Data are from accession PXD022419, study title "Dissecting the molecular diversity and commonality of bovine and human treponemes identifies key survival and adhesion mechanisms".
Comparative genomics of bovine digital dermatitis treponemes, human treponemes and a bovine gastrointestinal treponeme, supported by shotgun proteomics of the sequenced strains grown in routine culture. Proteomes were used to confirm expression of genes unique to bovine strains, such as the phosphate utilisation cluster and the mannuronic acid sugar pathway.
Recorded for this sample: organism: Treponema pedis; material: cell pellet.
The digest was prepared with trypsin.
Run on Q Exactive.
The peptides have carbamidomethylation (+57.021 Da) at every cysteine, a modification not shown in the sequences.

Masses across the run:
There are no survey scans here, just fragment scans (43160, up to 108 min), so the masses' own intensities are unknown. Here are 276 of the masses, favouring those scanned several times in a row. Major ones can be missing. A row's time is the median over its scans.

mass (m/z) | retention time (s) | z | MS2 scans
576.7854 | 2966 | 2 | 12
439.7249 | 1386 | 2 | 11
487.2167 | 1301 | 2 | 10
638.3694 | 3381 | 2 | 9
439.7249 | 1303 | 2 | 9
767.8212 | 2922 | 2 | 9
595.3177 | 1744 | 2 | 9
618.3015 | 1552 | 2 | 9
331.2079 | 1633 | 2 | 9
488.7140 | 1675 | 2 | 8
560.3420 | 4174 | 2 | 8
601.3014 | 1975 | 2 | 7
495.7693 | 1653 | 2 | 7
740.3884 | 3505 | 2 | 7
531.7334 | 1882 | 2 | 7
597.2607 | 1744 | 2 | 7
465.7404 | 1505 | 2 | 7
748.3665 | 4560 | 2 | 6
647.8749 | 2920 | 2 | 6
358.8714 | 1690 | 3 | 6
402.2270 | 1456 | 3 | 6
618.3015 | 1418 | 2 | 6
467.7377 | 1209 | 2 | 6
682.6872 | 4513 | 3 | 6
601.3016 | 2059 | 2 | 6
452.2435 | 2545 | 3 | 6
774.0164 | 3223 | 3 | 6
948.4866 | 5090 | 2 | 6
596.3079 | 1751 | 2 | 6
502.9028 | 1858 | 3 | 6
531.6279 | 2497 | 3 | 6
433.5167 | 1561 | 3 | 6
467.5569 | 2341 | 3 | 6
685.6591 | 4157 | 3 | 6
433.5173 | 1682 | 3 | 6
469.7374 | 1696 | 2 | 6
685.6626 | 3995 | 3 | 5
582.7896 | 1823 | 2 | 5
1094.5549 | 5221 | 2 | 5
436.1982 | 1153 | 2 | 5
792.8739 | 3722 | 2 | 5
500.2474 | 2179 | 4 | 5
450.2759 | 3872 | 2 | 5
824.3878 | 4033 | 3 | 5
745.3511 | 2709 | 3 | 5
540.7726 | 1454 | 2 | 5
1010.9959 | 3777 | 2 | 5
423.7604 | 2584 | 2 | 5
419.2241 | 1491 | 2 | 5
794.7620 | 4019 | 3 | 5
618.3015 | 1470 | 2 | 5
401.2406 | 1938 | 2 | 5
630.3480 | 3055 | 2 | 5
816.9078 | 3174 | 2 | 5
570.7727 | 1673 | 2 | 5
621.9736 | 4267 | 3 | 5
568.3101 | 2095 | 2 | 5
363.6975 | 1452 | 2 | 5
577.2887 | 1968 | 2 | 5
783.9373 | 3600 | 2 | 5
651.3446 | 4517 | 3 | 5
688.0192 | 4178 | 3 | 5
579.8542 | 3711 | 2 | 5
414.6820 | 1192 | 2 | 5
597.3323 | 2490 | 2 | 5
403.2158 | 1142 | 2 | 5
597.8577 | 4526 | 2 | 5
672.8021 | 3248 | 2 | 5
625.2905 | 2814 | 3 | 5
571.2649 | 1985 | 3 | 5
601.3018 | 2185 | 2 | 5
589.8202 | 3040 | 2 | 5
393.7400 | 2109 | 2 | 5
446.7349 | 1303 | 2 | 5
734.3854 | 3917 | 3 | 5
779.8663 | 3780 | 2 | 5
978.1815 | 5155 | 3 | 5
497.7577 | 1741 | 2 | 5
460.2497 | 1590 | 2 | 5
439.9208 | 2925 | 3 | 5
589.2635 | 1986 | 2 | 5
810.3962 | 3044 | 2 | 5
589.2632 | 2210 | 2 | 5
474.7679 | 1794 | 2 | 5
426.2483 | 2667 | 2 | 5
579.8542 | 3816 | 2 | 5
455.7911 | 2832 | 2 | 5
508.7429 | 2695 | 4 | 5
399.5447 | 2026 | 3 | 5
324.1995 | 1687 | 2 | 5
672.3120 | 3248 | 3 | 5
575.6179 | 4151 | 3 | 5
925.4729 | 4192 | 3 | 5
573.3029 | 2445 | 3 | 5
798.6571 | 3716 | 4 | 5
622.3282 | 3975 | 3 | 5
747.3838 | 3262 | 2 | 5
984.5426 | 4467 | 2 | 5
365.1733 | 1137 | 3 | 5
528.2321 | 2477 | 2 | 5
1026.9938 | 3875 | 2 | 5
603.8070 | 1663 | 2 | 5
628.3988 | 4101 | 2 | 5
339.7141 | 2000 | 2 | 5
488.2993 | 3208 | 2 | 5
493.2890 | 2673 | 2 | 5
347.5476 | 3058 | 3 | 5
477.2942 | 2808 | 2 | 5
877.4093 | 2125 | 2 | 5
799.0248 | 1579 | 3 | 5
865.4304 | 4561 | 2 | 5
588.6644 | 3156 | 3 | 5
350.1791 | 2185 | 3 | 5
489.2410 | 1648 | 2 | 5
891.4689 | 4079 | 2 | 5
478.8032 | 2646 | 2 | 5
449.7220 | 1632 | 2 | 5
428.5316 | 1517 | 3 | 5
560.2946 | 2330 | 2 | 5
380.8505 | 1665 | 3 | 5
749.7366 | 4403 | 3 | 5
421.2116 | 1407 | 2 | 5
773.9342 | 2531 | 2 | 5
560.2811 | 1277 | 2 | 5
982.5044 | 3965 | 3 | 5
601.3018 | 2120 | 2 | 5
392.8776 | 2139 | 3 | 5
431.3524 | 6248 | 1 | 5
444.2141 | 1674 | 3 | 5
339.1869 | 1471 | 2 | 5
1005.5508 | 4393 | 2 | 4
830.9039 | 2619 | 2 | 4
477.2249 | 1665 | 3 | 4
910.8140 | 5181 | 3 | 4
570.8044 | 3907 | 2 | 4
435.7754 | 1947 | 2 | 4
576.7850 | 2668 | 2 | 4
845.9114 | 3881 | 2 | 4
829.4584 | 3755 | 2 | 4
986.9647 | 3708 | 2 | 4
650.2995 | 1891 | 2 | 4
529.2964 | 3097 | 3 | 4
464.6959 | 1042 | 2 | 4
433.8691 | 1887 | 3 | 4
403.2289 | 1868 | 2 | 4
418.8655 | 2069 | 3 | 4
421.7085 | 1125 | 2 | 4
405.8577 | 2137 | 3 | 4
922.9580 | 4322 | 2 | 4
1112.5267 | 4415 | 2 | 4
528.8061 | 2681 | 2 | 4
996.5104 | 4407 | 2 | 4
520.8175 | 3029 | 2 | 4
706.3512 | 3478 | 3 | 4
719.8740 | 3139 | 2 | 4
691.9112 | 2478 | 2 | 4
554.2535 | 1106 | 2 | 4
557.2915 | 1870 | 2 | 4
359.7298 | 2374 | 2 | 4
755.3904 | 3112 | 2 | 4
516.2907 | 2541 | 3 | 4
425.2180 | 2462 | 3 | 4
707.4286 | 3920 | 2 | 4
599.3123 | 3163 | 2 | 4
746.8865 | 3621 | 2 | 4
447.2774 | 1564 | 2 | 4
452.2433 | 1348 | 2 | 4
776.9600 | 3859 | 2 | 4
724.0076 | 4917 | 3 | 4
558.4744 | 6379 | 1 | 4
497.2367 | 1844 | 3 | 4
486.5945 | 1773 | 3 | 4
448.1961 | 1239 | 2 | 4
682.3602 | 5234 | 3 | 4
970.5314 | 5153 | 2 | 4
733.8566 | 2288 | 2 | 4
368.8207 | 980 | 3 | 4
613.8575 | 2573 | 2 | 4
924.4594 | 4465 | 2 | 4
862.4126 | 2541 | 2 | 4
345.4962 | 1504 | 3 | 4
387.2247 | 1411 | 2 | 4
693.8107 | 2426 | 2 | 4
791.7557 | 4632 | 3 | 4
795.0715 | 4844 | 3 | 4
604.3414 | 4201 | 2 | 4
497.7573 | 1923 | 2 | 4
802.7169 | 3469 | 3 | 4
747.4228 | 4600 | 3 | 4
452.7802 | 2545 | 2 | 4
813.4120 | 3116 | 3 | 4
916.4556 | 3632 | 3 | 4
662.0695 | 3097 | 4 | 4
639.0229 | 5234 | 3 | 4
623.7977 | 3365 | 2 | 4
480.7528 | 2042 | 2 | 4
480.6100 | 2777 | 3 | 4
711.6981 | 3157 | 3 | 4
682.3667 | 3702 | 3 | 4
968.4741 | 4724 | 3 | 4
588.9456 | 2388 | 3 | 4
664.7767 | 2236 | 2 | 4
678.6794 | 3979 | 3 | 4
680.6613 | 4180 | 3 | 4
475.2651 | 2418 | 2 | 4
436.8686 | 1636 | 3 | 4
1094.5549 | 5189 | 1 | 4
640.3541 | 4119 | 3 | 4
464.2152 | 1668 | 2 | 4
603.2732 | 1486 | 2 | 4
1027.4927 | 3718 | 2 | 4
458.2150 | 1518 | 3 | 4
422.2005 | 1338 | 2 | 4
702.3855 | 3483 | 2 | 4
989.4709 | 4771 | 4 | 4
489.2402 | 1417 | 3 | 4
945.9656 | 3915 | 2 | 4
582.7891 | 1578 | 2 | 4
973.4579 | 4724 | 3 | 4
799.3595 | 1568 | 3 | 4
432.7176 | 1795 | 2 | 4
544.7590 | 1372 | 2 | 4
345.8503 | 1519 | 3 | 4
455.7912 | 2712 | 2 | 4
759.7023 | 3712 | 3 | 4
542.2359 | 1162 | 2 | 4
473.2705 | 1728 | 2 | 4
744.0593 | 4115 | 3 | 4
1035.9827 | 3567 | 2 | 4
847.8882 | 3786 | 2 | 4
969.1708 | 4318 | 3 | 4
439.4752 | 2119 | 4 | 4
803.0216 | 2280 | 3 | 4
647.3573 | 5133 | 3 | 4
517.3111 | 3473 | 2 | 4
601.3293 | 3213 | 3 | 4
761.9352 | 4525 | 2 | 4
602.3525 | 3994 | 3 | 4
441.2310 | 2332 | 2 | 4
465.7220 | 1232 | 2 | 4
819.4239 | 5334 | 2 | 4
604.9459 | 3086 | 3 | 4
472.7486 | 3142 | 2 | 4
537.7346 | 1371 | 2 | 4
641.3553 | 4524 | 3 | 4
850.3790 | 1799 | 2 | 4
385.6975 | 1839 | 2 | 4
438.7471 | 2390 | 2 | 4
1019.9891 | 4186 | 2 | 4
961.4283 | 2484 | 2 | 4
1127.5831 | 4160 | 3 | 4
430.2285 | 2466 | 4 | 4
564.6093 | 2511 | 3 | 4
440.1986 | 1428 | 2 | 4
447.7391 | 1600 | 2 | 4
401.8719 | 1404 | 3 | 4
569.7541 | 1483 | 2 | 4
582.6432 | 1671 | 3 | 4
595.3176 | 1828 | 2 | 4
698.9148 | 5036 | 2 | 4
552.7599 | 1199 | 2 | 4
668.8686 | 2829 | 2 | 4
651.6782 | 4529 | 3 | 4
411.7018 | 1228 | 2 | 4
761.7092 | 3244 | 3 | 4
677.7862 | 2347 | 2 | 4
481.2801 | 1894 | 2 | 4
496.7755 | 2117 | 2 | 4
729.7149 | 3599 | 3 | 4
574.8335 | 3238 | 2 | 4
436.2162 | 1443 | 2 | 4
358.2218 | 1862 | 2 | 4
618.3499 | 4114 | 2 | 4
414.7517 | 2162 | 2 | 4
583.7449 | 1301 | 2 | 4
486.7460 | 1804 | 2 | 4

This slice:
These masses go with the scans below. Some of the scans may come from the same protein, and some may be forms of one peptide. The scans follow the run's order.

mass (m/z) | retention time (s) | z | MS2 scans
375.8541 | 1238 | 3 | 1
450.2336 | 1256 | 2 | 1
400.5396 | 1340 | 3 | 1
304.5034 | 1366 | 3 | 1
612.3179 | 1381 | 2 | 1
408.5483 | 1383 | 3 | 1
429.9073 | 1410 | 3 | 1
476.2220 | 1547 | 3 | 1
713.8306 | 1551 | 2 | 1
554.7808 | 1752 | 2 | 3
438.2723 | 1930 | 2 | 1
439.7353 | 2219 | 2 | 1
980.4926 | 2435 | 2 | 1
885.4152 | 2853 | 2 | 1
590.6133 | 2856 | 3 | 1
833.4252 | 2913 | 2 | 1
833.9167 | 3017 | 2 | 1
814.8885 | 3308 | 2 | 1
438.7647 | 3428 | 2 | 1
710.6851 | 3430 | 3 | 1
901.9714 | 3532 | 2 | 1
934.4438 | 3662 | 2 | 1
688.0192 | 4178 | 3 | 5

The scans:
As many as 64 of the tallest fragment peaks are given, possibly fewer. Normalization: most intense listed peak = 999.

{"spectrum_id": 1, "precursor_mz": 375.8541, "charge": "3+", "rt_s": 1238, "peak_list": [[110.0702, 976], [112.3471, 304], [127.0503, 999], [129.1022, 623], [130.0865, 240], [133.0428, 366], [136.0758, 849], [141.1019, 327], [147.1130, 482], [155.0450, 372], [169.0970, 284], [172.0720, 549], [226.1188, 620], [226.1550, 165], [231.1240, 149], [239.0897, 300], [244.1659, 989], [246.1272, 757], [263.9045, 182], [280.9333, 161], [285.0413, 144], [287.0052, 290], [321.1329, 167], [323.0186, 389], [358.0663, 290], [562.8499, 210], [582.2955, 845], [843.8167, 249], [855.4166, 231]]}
Sequences that fit:
#1 GNVCLNSHPK | 0.99
Source protein: Trans-2-enoyl-CoA reductase [NADH] (fabV, S5ZPF0, Treponema pedis)
Labelled peaks: 147.1130: y1 +K, 244.1659: y2 +P, 582.2955: y5 +NSH, 855.4166: y7 +CL, 172.0720: b2 +GN, 129.1022: y1-18, 130.0865: y1-17, 226.1550: y2-18, 226.1188: y4-17^2+, 155.0450: b2-17, 110.0702: imm(H), 133.0428: imm(C(cam))

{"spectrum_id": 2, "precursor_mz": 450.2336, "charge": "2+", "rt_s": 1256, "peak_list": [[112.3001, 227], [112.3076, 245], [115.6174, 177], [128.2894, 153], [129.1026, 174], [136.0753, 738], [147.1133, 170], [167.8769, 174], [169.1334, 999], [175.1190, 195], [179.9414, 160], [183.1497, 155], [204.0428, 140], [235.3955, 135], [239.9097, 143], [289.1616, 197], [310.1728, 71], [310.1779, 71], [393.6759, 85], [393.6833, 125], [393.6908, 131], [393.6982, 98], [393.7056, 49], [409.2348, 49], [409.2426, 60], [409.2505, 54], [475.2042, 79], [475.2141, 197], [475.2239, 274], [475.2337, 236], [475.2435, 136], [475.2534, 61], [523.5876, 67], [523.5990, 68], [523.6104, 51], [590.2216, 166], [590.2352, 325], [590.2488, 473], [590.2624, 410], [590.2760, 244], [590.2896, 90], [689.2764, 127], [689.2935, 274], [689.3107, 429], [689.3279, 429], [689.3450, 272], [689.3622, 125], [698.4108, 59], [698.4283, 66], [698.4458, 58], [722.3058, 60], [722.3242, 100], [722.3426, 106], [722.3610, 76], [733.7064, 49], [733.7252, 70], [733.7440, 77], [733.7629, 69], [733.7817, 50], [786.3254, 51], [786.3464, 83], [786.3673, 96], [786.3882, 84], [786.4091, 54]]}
Sequences that fit:
#1 IPVDGENR | 0.99
Source protein: Trans-2-enoyl-CoA reductase [NADH] (fabV, S5ZPF0, Treponema pedis)
Labelled peaks: 175.1190: y1 +R, 289.1616: y2 +N, 475.2239: y4 +GE, 590.2488: y5 +D, 689.3279: y6 +V, 786.3673: y7 +P, 393.6908: y7^2+, 183.1497: a2

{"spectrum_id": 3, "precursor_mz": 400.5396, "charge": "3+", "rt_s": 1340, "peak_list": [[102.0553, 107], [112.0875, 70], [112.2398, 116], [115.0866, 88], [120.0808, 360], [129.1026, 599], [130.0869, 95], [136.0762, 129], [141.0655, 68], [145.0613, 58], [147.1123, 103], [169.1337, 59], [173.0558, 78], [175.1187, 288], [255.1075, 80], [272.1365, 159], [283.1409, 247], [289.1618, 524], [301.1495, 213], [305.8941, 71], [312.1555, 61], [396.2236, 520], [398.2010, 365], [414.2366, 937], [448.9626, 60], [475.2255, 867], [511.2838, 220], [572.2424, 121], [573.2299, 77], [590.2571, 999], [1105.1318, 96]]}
Compared with scan 2, the neutral mass is about 300.14 Da heavier. Shared peaks include that scan's y1, y2, y4 and y5.
Sequences that fit:
#1 DGKIPVDGENR | 0.99
Source protein: Trans-2-enoyl-CoA reductase [NADH] (fabV, S5ZPF0, Treponema pedis)
Labelled peaks: 175.1187: y1 +R, 289.1618: y2 +N, 475.2255: y4 +GE, 590.2571: y5 +D, 173.0558: b2 +DG, 301.1495: b3 +K, 414.2366: b4 +I, 511.2838: b5 +P, 272.1365: y2-17, 572.2424: y5-18, 573.2299: y5-17, 283.1409: b3-18, 396.2236: b4-18, 145.0613: a2, 312.1555: int PVD, 102.0553: imm(E), 112.0875: imm(R-17)

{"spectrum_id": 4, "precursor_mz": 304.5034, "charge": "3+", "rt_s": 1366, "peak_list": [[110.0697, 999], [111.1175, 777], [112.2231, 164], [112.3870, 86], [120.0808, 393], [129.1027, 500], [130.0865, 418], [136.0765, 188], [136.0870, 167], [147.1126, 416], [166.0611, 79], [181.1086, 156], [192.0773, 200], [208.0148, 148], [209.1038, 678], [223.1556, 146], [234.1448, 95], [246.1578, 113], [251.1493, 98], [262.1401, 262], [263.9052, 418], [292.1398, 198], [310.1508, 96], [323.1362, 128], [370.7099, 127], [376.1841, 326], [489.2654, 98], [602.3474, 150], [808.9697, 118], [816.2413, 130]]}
Sequences that fit:
#1 TAHILNDK | 0.95
Source protein: Trans-2-enoyl-CoA reductase [NADH] (fabV, S5ZPF0, Treponema pedis)
Labelled peaks: 147.1126: y1 +K, 262.1401: y2 +D, 376.1841: y3 +N, 489.2654: y4 +L, 602.3474: y5 +I, 310.1508: b3 +TAH, 129.1027: y1-18, 130.0865: y1-17, 292.1398: b3-18, 110.0697: imm(H)

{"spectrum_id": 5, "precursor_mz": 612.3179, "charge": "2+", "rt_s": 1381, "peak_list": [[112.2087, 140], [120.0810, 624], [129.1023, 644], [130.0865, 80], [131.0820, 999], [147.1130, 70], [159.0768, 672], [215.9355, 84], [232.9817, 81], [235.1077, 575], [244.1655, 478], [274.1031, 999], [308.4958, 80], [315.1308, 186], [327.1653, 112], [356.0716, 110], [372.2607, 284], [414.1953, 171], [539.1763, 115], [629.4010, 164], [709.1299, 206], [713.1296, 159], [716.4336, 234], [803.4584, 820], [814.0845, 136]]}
Sequences that fit:
#1 SADFSSGTVKPK | 0.99
Source protein: Trans-2-enoyl-CoA reductase [NADH] (fabV, S5ZPF0, Treponema pedis)
Labelled peaks: 147.1130: y1 +K, 244.1655: y2 +P, 372.2607: y3 +K, 629.4010: y6 +GTV, 716.4336: y7 +S, 803.4584: y8 +S, 159.0768: b2 +SA, 274.1031: b3 +D, 129.1023: y1-18, 130.0865: y1-17, 131.0820: a2, 235.1077: int FS, 120.0810: imm(F)

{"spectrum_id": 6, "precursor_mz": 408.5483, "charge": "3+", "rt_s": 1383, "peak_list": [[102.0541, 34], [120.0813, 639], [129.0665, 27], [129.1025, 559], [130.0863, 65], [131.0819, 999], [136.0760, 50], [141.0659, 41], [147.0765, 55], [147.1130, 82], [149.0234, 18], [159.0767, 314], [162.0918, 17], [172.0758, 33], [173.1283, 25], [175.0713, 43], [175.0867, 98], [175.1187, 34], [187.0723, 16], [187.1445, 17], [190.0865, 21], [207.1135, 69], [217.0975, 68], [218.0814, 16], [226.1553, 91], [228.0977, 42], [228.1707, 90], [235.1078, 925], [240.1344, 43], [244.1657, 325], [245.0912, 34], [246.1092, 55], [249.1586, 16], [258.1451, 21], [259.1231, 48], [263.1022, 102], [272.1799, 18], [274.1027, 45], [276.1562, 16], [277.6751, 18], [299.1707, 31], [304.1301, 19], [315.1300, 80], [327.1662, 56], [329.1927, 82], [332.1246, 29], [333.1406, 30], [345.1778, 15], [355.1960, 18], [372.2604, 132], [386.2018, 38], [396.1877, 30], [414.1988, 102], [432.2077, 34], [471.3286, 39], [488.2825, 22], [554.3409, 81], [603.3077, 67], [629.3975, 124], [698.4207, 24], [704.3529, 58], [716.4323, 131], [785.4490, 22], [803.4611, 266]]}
The same neutral mass as scan 5, in a different charge state and at about the same time. Recurring here: scan 5's b2, b3, y1, y2, y3, y6, y7 and y8.
Sequences that fit:
#1 SADFSSGTVKPK | 0.99
Source protein: Trans-2-enoyl-CoA reductase [NADH] (fabV, S5ZPF0, Treponema pedis)
Labelled peaks: 147.1130: y1 +K, 244.1657: y2 +P, 372.2604: y3 +K, 471.3286: y4 +V, 629.3975: y6 +GT, 716.4323: y7 +S, 803.4611: y8 +S, 159.0767: b2 +SA, 274.1027: b3 +D, 129.1025: y1-18, 130.0863: y1-17, 226.1553: y2-18, 698.4207: y7-18, 785.4490: y8-18, 141.0659: b2-18, 131.0819: a2, 246.1092: a3, 147.0765: int SS-28, 175.0713: int SS, 187.0723: int AD, 207.1135: int FS-28, 217.0975: int FS-18, 228.1707: int VK, 235.1078: int FS, 240.1344: int GTV-18, 258.1451: int GTV, 263.1022: int DF, 333.1406: int SSGT, 345.1778: int SGTV, 120.0813: imm(F)

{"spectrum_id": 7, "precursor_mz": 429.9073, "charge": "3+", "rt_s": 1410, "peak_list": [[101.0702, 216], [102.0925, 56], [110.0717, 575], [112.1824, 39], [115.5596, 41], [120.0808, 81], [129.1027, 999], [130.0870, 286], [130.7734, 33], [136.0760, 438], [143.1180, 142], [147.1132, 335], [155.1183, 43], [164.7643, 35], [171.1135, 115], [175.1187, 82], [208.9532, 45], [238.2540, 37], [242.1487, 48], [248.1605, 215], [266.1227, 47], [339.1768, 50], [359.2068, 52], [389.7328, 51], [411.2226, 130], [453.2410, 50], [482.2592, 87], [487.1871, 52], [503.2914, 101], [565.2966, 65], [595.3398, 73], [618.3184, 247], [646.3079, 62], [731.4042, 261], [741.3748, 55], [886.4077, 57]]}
Sequences that fit:
#1 KAVEHQIAYTK | 0.99
Source protein: Trans-2-enoyl-CoA reductase [NADH] (fabV, S5ZPF0, Treponema pedis)
Labelled peaks: 147.1132: y1 +K, 248.1605: y2 +T, 411.2226: y3 +Y, 482.2592: y4 +A, 595.3398: y5 +I, 129.1027: y1-18, 130.0870: y1-17, 143.1180: int AV-28, 171.1135: int AV, 242.1487: int QI, 266.1227: int HQ, 101.0702: imm(Q), 110.0717: imm(H), 136.0760: imm(Y)

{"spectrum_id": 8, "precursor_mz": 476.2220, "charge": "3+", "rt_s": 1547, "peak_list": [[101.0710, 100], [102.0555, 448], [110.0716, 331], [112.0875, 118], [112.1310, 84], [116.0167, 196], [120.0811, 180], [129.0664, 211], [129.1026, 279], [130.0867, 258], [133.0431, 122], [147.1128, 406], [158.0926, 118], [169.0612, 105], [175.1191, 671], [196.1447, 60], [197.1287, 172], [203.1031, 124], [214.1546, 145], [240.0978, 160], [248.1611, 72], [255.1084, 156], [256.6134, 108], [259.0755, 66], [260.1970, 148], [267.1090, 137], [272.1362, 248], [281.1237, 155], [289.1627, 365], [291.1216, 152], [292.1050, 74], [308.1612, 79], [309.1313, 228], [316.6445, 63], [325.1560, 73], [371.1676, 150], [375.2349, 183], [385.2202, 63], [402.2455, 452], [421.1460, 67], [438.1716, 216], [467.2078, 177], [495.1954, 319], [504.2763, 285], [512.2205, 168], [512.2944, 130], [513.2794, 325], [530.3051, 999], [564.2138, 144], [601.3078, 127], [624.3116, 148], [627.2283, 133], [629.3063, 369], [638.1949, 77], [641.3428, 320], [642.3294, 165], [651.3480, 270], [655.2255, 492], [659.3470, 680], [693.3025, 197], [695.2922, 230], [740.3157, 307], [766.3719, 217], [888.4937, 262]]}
Sequences that fit:
#1 GNHEGCIEQINR | 0.99
Source protein: Trans-2-enoyl-CoA reductase [NADH] (fabV, S5ZPF0, Treponema pedis)
Labelled peaks: 175.1191: y1 +R, 289.1627: y2 +N, 402.2455: y3 +I, 530.3051: y4 +Q, 659.3470: y5 +E, 309.1313: b3 +GNH, 438.1716: b4 +E, 495.1954: b5 +G, 655.2255: b6 +C, 158.0926: y1-17, 272.1362: y2-17, 385.2202: y3-17, 512.2944: y4-18, 513.2794: y4-17, 641.3428: y5-18, 291.1216: b3-18, 292.1050: b3-17, 421.1460: b4-17, 638.1949: b6-17, 627.2283: a6, 267.1090: int HE, 101.0710: imm(Q), 102.0555: imm(E), 110.0716: imm(H), 112.0875: imm(R-17), 133.0431: imm(C(cam))
Likely co-fragmented peptide: ANDFETVR, charge 2, m/z 476.23; its peaks: 375.2349: y3, 504.2763: y4, 651.3480: y5, 766.3719: y6

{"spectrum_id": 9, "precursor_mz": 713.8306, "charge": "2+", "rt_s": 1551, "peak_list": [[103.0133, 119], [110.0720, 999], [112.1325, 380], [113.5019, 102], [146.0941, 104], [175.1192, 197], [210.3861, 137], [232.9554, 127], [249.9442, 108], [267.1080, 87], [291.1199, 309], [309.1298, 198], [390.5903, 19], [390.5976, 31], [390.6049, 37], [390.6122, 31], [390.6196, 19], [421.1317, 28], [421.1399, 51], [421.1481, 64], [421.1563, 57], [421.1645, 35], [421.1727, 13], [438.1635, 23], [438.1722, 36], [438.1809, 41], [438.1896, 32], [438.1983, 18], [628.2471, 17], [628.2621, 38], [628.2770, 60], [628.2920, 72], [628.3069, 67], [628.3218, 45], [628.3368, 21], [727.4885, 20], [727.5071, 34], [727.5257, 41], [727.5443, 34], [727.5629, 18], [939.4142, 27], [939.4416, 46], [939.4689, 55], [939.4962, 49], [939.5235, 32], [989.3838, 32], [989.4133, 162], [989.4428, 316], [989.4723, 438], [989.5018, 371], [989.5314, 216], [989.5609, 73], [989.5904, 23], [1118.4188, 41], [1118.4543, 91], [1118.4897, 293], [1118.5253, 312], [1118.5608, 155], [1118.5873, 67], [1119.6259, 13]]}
Same neutral mass as scan 8, at another charge and at about the same time. The peaks in common include scan 8's b3, b4 and y1.
Sequences that fit:
#1 GNHEGCIEQINR | 0.90
Source protein: Trans-2-enoyl-CoA reductase [NADH] (fabV, S5ZPF0, Treponema pedis)
Labelled peaks: 175.1192: y1 +R, 989.4723: y8, 1118.5253: y9 +E, 628.2920: y10^2+ +H, 309.1298: b3 +GNH, 438.1722: b4 +E, 291.1199: b3-18, 421.1481: b4-17, 110.0720: imm(H)

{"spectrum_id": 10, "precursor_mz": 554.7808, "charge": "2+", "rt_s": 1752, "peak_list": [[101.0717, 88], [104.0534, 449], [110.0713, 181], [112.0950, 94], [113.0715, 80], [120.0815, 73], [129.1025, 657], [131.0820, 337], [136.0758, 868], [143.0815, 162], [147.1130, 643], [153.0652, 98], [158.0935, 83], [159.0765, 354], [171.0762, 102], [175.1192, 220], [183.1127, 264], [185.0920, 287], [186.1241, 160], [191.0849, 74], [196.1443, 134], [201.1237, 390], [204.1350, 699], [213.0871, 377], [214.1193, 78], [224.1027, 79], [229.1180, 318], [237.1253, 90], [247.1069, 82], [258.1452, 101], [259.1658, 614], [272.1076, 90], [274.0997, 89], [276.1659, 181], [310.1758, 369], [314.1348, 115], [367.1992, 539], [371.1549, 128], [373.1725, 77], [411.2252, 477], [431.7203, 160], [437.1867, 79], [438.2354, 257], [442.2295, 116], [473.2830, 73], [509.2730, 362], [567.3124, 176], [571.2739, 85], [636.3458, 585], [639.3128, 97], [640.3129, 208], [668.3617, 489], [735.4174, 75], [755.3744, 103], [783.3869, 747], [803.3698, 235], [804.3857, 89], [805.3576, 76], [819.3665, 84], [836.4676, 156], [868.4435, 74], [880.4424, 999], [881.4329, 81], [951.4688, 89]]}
Sequences that fit:
#1 IDPDTGVTYK | 0.99
Source protein: Trans-2-enoyl-CoA reductase [NADH] (fabV, S5ZPF0, Treponema pedis)
Labelled peaks: 147.1130: y1 +K, 310.1758: y2 +Y, 411.2252: y3 +T, 567.3124: y5 +GV, 668.3617: y6 +T, 783.3869: y7 +D, 880.4424: y8 +P, 229.1180: b2 +ID, 129.1025: y1-18, 431.7203: y8-18^2+, 201.1237: a2, 258.1452: int TGV, 314.1348: int PDT, 371.1549: int PDTG, 373.1725: int DTGV, 571.2739: int PDTGVT, 136.0758: imm(Y)
Likely co-fragmented peptide: ASM[+15.9949]YMAAYGK, charge 2, m/z 554.75; its peaks: 159.0765: b2, 204.1350: y2, 367.1992: y3, 438.2354: y4, 509.2730: y5, 640.3129: y6, 803.3698: y7

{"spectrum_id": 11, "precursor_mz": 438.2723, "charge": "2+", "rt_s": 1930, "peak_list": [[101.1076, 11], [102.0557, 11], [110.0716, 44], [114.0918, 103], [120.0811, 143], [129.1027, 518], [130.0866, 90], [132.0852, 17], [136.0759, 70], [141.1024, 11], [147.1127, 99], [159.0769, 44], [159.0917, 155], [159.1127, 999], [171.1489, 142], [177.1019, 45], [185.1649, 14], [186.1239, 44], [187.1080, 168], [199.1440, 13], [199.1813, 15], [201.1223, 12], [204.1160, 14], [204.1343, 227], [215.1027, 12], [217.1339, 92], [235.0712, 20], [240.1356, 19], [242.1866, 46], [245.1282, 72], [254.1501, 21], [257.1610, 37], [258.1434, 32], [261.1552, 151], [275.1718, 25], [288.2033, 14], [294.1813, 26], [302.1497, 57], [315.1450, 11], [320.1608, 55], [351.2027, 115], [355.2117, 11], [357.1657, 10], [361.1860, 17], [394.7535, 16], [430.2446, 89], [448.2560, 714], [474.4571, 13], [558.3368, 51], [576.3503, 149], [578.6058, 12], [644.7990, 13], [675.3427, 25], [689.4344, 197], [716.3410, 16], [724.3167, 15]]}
Sequences that fit:
#1 SVLKPFGK | 0.99
Source protein: Trans-2-enoyl-CoA reductase [NADH] (fabV, S5ZPF0, Treponema pedis)
Labelled peaks: 147.1127: y1 +K, 204.1343: y2 +G, 351.2027: y3 +F, 448.2560: y4 +P, 576.3503: y5 +K, 689.4344: y6 +L, 394.7535: y7^2+ +V, 187.1080: b2 +SV, 129.1027: y1-18, 130.0866: y1-17, 186.1239: y2-18, 430.2446: y4-18, 159.1127: a2, 217.1339: int PF-28, 242.1866: int LK, 245.1282: int PF, 302.1497: int PFG, 101.1076: imm(K), 120.0811: imm(F)

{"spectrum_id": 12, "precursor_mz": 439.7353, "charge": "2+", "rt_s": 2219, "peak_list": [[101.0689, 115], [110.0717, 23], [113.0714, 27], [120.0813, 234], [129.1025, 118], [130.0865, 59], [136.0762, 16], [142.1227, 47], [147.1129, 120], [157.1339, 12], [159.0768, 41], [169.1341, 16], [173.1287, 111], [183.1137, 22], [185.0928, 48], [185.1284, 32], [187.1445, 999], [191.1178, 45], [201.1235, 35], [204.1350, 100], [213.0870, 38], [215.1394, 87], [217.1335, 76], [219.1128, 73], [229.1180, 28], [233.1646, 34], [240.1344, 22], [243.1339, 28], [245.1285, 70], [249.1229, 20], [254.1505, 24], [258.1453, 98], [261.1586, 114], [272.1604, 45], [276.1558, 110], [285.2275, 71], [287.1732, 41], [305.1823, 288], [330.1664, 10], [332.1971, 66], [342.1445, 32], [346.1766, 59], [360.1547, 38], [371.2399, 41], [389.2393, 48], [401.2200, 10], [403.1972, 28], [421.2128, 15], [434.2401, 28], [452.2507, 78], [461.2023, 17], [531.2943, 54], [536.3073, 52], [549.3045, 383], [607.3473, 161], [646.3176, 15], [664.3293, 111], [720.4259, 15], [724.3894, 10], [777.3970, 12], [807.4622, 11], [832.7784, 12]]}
Sequences that fit:
#1 TLDPFTGK | 0.99
Source protein: Trans-2-enoyl-CoA reductase [NADH] (fabV, S5ZPF0, Treponema pedis)
Labelled peaks: 147.1129: y1 +K, 204.1350: y2 +G, 305.1823: y3 +T, 452.2507: y4 +F, 549.3045: y5 +P, 664.3293: y6 +D, 215.1394: b2 +TL, 330.1664: b3 +D, 129.1025: y1-18, 130.0865: y1-17, 287.1732: y3-18, 434.2401: y4-18, 531.2943: y5-18, 646.3176: y6-18, 187.1445: a2, 185.0928: int DP-28, 201.1235: int LD-28, 213.0870: int DP, 217.1335: int PF-28, 229.1180: int LD, 245.1285: int PF, 249.1229: int FT, 346.1766: int PFT, 360.1547: int DPF, 403.1972: int PFTG, 461.2023: int DPFT, 120.0813: imm(F)
Likely co-fragmented peptide: ASIAFIEK, charge 2, m/z 439.75; its peaks: 159.0768: b2, 272.1604: b3, 276.1558: y2, 389.2393: y3, 536.3073: y4, 607.3473: y5, 720.4259: y6, 807.4622: y7

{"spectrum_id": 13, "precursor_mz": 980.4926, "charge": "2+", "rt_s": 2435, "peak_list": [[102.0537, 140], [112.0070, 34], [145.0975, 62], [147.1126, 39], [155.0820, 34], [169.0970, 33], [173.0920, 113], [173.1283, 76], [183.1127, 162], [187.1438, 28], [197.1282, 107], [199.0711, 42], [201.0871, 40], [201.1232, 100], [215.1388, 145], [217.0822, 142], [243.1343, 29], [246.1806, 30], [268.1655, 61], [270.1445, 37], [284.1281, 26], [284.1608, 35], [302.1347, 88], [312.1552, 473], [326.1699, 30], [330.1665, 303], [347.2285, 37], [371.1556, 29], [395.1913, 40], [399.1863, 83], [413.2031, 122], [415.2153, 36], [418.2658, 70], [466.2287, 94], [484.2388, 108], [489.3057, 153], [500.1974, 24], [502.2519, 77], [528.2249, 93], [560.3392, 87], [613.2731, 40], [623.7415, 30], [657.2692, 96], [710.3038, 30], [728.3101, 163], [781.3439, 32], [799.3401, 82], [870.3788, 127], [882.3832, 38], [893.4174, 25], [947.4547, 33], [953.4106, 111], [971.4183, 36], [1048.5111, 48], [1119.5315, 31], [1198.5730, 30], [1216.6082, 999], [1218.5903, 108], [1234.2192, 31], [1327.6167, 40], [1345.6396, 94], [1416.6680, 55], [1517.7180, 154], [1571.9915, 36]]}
Sequences that fit:
#1 LSEITAEPATEEEAAATVK | 0.99
Source protein: Trans-2-enoyl-CoA reductase [NADH] (fabV, S5ZPF0, Treponema pedis)
Labelled peaks: 147.1126: y1 +K, 246.1806: y2 +V, 347.2285: y3 +T, 418.2658: y4 +A, 489.3057: y5 +A, 560.3392: y6 +A, 947.4547: y9 +EEE, 1048.5111: y10 +T, 1119.5315: y11 +A, 1216.6082: y12 +P, 1345.6396: y13 +E, 1416.6680: y14 +A, 1517.7180: y15 +T, 201.1232: b2 +LS, 330.1665: b3 +E, 1198.5730: y12-18, 1327.6167: y13-18, 183.1127: b2-18, 312.1552: b3-18, 173.1283: a2, 145.0975: int TA-28, 155.0820: int TA-18, 169.0970: int PA, 173.0920: int TA, 187.1438: int IT-28, 197.1282: int IT-18, 199.0711: int SE-18, 201.0871: int AE, 215.1388: int IT, 217.0822: int SE, 243.1343: int EI, 270.1445: int PAT, 302.1347: int TAE, 399.1863: int TAEP, 415.2153: int EITA, 528.2249: int PATEE, 657.2692: int PATEEE, 102.0537: imm(E)

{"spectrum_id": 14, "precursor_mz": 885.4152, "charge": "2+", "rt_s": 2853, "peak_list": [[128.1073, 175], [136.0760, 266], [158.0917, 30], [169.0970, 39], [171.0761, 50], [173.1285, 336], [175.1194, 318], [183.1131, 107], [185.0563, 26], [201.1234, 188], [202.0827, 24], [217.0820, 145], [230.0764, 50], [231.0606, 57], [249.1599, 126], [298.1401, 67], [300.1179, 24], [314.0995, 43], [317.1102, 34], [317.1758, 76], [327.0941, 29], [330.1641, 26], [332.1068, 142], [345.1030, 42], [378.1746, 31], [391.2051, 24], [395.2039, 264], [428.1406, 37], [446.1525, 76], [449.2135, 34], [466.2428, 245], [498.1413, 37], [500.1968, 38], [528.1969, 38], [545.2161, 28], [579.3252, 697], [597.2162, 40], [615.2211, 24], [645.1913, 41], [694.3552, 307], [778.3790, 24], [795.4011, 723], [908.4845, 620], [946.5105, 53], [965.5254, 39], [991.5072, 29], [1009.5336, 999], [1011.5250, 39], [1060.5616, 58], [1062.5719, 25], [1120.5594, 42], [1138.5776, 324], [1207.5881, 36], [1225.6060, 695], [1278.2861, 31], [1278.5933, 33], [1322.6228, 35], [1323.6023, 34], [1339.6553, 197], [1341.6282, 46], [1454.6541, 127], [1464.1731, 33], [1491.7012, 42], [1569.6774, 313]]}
Sequences that fit:
#1 VTDDNSETLTDLAGYR | 0.99
Source protein: Trans-2-enoyl-CoA reductase [NADH] (fabV, S5ZPF0, Treponema pedis)
Labelled peaks: 175.1194: y1 +R, 395.2039: y3 +GY, 466.2428: y4 +A, 579.3252: y5 +L, 694.3552: y6 +D, 795.4011: y7 +T, 908.4845: y8 +L, 1009.5336: y9 +T, 1138.5776: y10 +E, 1225.6060: y11 +S, 1339.6553: y12 +N, 201.1234: b2 +VT, 545.2161: b5 +DDN, 158.0917: y1-17, 378.1746: y3-17, 449.2135: y4-17, 778.3790: y7-17, 1120.5594: y10-18, 1207.5881: y11-18, 1322.6228: y12-17, 183.1131: b2-18, 298.1401: b3-18, 528.1969: b5-17, 615.2211: b6-17, 173.1285: a2, 202.0827: int NS, 217.0820: int TD, 230.0764: int DN, 231.0606: int DD, 314.0995: int TDD-18, 317.1102: int DNS, 330.1641: int LTD, 332.1068: int TDD, 345.1030: int DDN, 446.1525: int TDDN, 136.0760: imm(Y)

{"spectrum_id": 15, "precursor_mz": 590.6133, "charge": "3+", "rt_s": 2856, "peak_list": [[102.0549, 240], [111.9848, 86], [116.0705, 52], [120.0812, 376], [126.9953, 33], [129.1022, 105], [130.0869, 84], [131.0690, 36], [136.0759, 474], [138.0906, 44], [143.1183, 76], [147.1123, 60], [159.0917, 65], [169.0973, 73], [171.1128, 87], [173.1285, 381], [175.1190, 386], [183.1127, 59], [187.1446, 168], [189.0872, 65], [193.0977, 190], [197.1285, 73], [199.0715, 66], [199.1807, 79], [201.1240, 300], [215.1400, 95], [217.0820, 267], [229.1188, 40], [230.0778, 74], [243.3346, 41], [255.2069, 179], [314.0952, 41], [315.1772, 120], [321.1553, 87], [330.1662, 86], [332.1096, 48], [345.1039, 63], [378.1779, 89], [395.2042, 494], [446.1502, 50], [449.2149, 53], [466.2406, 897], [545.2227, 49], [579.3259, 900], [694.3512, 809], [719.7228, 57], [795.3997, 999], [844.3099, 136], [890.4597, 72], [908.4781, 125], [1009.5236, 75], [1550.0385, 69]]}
Same neutral mass as scan 14, in a different charge state and at about the same time. Shared peaks include that scan's y1, y3, y4, y5, y6, y7, y8 and y9.
Sequences that fit:
#1 VTDDNSETLTDLAGYR | 0.99
Source protein: Trans-2-enoyl-CoA reductase [NADH] (fabV, S5ZPF0, Treponema pedis)
Labelled peaks: 175.1190: y1 +R, 395.2042: y3 +GY, 466.2406: y4 +A, 579.3259: y5 +L, 694.3512: y6 +D, 795.3997: y7 +T, 908.4781: y8 +L, 1009.5236: y9 +T, 201.1240: b2 +VT, 545.2227: b5 +DDN, 321.1553: y2-17, 378.1779: y3-17, 449.2149: y4-17, 183.1127: b2-18, 173.1285: a2, 187.1446: int TL-28, 189.0872: int TD-28, 197.1285: int TL-18, 199.0715: int TD-18, 215.1400: int TL, 217.0820: int TD, 229.1188: int DL, 230.0778: int DN, 330.1662: int LTD, 332.1096: int TDD, 345.1039: int DDN, 446.1502: int TDDN, 102.0549: imm(E), 136.0759: imm(Y)

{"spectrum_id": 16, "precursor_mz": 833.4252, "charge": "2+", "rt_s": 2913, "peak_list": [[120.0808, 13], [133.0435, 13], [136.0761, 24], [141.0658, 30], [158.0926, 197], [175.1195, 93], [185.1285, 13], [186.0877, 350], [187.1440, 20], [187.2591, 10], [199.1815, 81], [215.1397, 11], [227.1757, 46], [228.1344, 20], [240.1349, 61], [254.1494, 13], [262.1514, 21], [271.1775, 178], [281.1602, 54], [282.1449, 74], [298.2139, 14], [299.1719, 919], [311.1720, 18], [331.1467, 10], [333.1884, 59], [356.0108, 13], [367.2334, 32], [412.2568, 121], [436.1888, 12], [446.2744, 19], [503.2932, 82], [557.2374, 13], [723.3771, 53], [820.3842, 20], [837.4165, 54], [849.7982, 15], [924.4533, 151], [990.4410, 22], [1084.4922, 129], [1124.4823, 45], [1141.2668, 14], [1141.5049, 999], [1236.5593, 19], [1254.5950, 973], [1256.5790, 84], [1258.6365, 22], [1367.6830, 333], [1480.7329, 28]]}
Sequences that fit:
#1 NALILGCSNGYGLASR | 0.99
Source protein: Trans-2-enoyl-CoA reductase [NADH] (fabV, S5ZPF0, Treponema pedis)
Labelled peaks: 175.1195: y1 +R, 262.1514: y2 +S, 333.1884: y3 +A, 446.2744: y4 +L, 503.2932: y5 +G, 723.3771: y7 +GY, 837.4165: y8 +N, 924.4533: y9 +S, 1084.4922: y10 +C, 1141.5049: y11 +G, 1254.5950: y12 +L, 1367.6830: y13 +I, 186.0877: b2 +NA, 299.1719: b3 +L, 412.2568: b4 +I, 820.3842: y8-17, 1124.4823: y11-17, 281.1602: b3-18, 282.1449: b3-17, 158.0926: a2, 271.1775: a3, 185.1285: int AL, 199.1815: int LI-28, 227.1757: int LI, 298.2139: int ALI, 331.1467: int LGC, 133.0435: imm(C(cam)), 136.0761: imm(Y)

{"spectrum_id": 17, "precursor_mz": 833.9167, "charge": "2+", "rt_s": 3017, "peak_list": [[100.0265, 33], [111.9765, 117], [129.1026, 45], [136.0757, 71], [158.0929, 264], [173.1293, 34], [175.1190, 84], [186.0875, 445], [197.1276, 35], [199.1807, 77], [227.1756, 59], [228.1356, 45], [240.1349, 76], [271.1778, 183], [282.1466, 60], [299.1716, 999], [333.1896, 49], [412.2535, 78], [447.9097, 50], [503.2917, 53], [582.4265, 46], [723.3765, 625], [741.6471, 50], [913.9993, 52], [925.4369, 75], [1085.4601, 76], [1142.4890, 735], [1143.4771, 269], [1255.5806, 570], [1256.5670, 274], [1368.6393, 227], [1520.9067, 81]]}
Against scan 16, the neutral mass is about 0.98 Da heavier. The peaks in common include that scan's b2, b3, b4, y1, y3, y5 and y7. Shifted by that mass: that scan's y9 to 925.4369, y10 to 1085.4601, y11 to 1142.4890, y12 to 1255.5806, y13 to 1368.6393.
Sequences that fit:
#1 NALILGCSN[+0.9840]GYGLASR | 0.98
Source protein: Trans-2-enoyl-CoA reductase [NADH] (fabV, S5ZPF0, Treponema pedis)
Labelled peaks: 175.1190: y1 +R, 333.1896: y3 +AS, 503.2917: y5 +GL, 723.3765: y7 +GY, 925.4369: y9 +SN[+0.9840], 1085.4601: y10 +C, 1142.4890: y11 +G, 1255.5806: y12 +L, 1368.6393: y13 +I, 186.0875: b2 +NA, 299.1716: b3 +L, 412.2535: b4 +I, 282.1466: b3-17, 158.0929: a2, 271.1778: a3, 199.1807: int LI-28, 227.1756: int LI, 136.0757: imm(Y)

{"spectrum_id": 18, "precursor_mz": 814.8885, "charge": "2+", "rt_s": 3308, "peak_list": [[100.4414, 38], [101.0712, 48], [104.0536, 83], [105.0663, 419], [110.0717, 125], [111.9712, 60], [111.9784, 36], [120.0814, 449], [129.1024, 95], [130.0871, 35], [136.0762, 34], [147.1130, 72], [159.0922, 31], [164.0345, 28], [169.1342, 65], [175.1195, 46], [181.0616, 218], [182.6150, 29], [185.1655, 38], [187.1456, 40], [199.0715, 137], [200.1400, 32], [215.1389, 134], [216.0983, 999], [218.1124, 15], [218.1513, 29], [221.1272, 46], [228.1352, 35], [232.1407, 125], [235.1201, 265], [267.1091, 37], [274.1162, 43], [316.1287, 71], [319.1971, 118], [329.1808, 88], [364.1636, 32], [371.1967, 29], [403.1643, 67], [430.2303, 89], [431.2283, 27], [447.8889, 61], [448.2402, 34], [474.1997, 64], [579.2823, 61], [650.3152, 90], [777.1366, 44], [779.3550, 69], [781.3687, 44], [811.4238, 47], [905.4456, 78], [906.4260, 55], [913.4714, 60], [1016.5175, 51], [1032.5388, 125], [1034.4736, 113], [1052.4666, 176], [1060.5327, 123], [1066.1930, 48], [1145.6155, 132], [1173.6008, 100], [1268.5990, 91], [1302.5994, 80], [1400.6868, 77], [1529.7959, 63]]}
Sequences that fit:
#1 SQLTFSWEAMETAK | 0.99
Source protein: Cysteine--tRNA ligase (cysS, A0A0B7GS82, Treponema phagedenis)
Labelled peaks: 147.1130: y1 +K, 218.1513: y2 +A, 319.1971: y3 +T, 448.2402: y4 +E, 579.2823: y5 +M, 650.3152: y6 +A, 779.3550: y7 +E, 1052.4666: y9 +SW, 216.0983: b2 +SQ, 329.1808: b3 +L, 430.2303: b4 +T, 129.1024: y1-18, 130.0871: y1-17, 200.1400: y2-18, 1034.4736: y9-18, 199.0715: b2-17, 187.1456: int LT-28, 215.1389: int LT, 274.1162: int SW, 316.1287: int WE, 403.1643: int SWE, 474.1997: int SWEA, 101.0712: imm(Q), 104.0536: imm(M), 120.0814: imm(F), 159.0922: imm(W)

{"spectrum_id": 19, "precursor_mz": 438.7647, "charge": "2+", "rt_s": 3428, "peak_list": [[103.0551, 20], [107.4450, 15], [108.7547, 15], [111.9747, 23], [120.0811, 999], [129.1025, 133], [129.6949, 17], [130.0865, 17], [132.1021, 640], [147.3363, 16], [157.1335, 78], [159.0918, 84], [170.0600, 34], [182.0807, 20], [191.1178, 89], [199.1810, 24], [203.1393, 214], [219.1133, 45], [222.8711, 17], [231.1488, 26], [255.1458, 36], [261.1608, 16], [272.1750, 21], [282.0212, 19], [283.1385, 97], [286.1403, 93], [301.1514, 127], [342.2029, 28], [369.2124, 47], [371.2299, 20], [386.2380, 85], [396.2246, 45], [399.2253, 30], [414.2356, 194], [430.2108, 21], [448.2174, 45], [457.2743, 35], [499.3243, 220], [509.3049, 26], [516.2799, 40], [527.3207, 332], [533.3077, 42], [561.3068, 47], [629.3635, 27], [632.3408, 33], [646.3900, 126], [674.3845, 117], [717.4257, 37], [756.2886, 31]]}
Sequences that fit: not identified

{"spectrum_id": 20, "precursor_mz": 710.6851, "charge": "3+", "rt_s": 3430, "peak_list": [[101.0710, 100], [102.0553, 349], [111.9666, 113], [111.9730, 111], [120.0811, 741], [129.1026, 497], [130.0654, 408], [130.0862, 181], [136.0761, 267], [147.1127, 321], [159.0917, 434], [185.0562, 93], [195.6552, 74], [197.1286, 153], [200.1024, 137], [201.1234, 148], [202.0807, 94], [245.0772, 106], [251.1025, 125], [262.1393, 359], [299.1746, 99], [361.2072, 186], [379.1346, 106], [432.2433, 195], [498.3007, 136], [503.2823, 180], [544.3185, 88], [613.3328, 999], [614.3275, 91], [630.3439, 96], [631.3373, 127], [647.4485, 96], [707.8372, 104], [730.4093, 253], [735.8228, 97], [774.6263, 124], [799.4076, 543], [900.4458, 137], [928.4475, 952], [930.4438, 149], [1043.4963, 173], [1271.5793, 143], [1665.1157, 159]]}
Sequences that fit:
#1 IRIDDWELDDEVQAAVDK | 0.99
Source protein: Trans-2-enoyl-CoA reductase [NADH] (fabV, S5ZPF0, Treponema pedis)
Labelled peaks: 147.1127: y1 +K, 262.1393: y2 +D, 361.2072: y3 +V, 432.2433: y4 +A, 503.2823: y5 +A, 631.3373: y6 +Q, 730.4093: y7 +V, 498.3007: b4, 613.3328: b5 +D, 799.4076: b6 +W, 928.4475: b7 +E, 1271.5793: b10 +LDD, 129.1026: y1-18, 130.0862: y1-17, 200.1024: int QA, 245.0772: int DE, 101.0710: imm(Q), 102.0553: imm(E), 159.0917: imm(W)

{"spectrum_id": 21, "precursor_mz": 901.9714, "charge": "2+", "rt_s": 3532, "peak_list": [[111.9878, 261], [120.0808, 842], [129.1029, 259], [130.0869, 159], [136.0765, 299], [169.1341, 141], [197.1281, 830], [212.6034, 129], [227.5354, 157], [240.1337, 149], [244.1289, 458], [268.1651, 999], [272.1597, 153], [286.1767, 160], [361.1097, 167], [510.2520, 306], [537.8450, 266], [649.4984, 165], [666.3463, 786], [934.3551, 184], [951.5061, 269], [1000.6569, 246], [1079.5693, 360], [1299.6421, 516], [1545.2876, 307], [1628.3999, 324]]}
Sequences that fit:
#1 ITAAFGYGAATIGVSFEK | 0.90
Source protein: Trans-2-enoyl-CoA reductase [NADH] (fabV, S5ZPF0, Treponema pedis)
Labelled peaks: 510.2520: y4, 666.3463: y6 +GV, 951.5061: y9 +ATI, 1079.5693: y11 +GA, 1299.6421: y13 +GY, 286.1767: b3 +ITA, 129.1029: y1-18, 130.0869: y1-17, 197.1281: b2-18, 268.1651: b3-18, 244.1289: int TAA, 272.1597: int TIG, 120.0808: imm(F), 136.0765: imm(Y)

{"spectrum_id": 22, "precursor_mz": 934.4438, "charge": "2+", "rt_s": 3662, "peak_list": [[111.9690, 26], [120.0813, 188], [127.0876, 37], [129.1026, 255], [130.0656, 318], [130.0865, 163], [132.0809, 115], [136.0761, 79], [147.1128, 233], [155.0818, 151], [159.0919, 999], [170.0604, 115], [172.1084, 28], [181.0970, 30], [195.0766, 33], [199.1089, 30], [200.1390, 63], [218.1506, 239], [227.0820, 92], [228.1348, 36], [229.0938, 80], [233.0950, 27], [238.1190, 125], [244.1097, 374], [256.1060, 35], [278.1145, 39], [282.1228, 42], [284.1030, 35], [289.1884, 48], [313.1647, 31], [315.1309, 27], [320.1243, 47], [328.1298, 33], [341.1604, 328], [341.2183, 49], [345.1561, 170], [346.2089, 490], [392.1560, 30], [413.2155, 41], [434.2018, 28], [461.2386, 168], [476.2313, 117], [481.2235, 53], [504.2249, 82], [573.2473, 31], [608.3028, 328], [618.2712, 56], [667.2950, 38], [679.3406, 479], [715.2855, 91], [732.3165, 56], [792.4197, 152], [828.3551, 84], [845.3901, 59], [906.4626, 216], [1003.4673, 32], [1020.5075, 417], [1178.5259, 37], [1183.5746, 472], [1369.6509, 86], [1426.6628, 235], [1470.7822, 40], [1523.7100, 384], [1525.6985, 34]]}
Sequences that fit:
#1 WGTPGWYNNLAFDGAAK | 0.99
Source protein: Trans-2-enoyl-CoA reductase [NADH] (fabV, S5ZPF0, Treponema pedis)
Labelled peaks: 147.1128: y1 +K, 218.1506: y2 +A, 289.1884: y3 +A, 346.2089: y4 +G, 461.2386: y5 +D, 608.3028: y6 +F, 679.3406: y7 +A, 792.4197: y8 +L, 906.4626: y9 +N, 1020.5075: y10 +N, 1183.5746: y11 +Y, 1369.6509: y12 +W, 1426.6628: y13 +G, 1523.7100: y14 +P, 244.1097: b2 +WG, 345.1561: b3 +T, 129.1026: y1-18, 130.0865: y1-17, 200.1390: y2-18, 1003.4673: y10-17, 481.2235: b5-18, 667.2950: b6-18, 127.0876: int PG-28, 155.0818: int PG, 181.0970: int TP-18, 199.1089: int TP, 228.1348: int NL, 229.0938: int NN, 278.1145: int YN, 315.1309: int DGAA, 320.1243: int FDG, 341.1604: int PGW, 392.1560: int YNN, 413.2155: int NNLA, 504.2249: int PGWY, 618.2712: int PGWYN, 120.0813: imm(F), 136.0761: imm(Y), 159.0919: imm(W)

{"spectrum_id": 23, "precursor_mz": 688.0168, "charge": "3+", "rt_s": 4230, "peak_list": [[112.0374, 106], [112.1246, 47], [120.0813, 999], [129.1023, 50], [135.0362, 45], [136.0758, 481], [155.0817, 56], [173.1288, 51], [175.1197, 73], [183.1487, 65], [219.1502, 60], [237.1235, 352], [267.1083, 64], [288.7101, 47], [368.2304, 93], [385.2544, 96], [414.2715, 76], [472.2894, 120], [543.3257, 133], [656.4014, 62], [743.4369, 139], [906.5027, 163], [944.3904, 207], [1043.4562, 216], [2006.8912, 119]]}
Sequences that fit:
#1 EHGMNFDLVIYSLASPLR | 0.90
Source protein: Trans-2-enoyl-CoA reductase [NADH] (fabV, S5ZPF0, Treponema pedis)
Labelled peaks: 175.1197: y1 +R, 385.2544: y3 +PL, 472.2894: y4 +S, 543.3257: y5 +A, 656.4014: y6 +L, 743.4369: y7 +S, 906.5027: y8 +Y, 267.1083: b2 +EH, 944.3904: b8, 1043.4562: b9 +V, 368.2304: y3-17, 120.0813: imm(F), 136.0758: imm(Y)

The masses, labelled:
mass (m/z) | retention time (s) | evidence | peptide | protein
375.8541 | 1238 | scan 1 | GNVCLNSHPK | fabV
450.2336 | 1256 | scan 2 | IPVDGENR | fabV
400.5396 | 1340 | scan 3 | DGKIPVDGENR | fabV
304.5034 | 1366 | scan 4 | TAHILNDK | fabV
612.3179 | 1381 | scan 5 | SADFSSGTVKPK | fabV
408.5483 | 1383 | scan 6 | SADFSSGTVKPK | fabV
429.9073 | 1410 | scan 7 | KAVEHQIAYTK | fabV
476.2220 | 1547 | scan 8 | GNHEGCIEQINR | fabV
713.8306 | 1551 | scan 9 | GNHEGCIEQINR | fabV
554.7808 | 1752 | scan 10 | IDPDTGVTYK | fabV
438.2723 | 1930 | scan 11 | SVLKPFGK | fabV
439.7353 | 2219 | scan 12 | TLDPFTGK | fabV
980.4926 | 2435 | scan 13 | LSEITAEPATEEEAAATVK | fabV
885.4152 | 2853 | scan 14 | VTDDNSETLTDLAGYR | fabV
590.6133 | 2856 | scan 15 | VTDDNSETLTDLAGYR | fabV
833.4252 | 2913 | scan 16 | NALILGCSNGYGLASR | fabV
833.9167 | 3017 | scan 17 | NALILGCSN[+0.9840]GYGLASR | fabV
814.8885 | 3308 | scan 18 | SQLTFSWEAMETAK | cysS
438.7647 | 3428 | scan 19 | unassigned | -
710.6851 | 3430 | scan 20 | IRIDDWELDDEVQAAVDK | fabV
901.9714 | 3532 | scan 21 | ITAAFGYGAATIGVSFEK | fabV
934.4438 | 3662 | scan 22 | WGTPGWYNNLAFDGAAK | fabV
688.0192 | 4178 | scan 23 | EHGMNFDLVIYSLASPLR | fabV

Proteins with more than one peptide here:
- Scans 1, 2, 3, 4, 5, 6, 7, 8, 9, 10, 11, 12, 13, 14, 15, 16, 17, 20, 21, 22 and 23: 17 peptides of Trans-2-enoyl-CoA reductase [NADH] (fabV, S5ZPF0, Treponema pedis). These scans cover residues 9-18, 22-32, 35-80, 87-103, 131-166, 172-198, 254-261, 303-314, 324-352 and 357-372 of its 398 residues.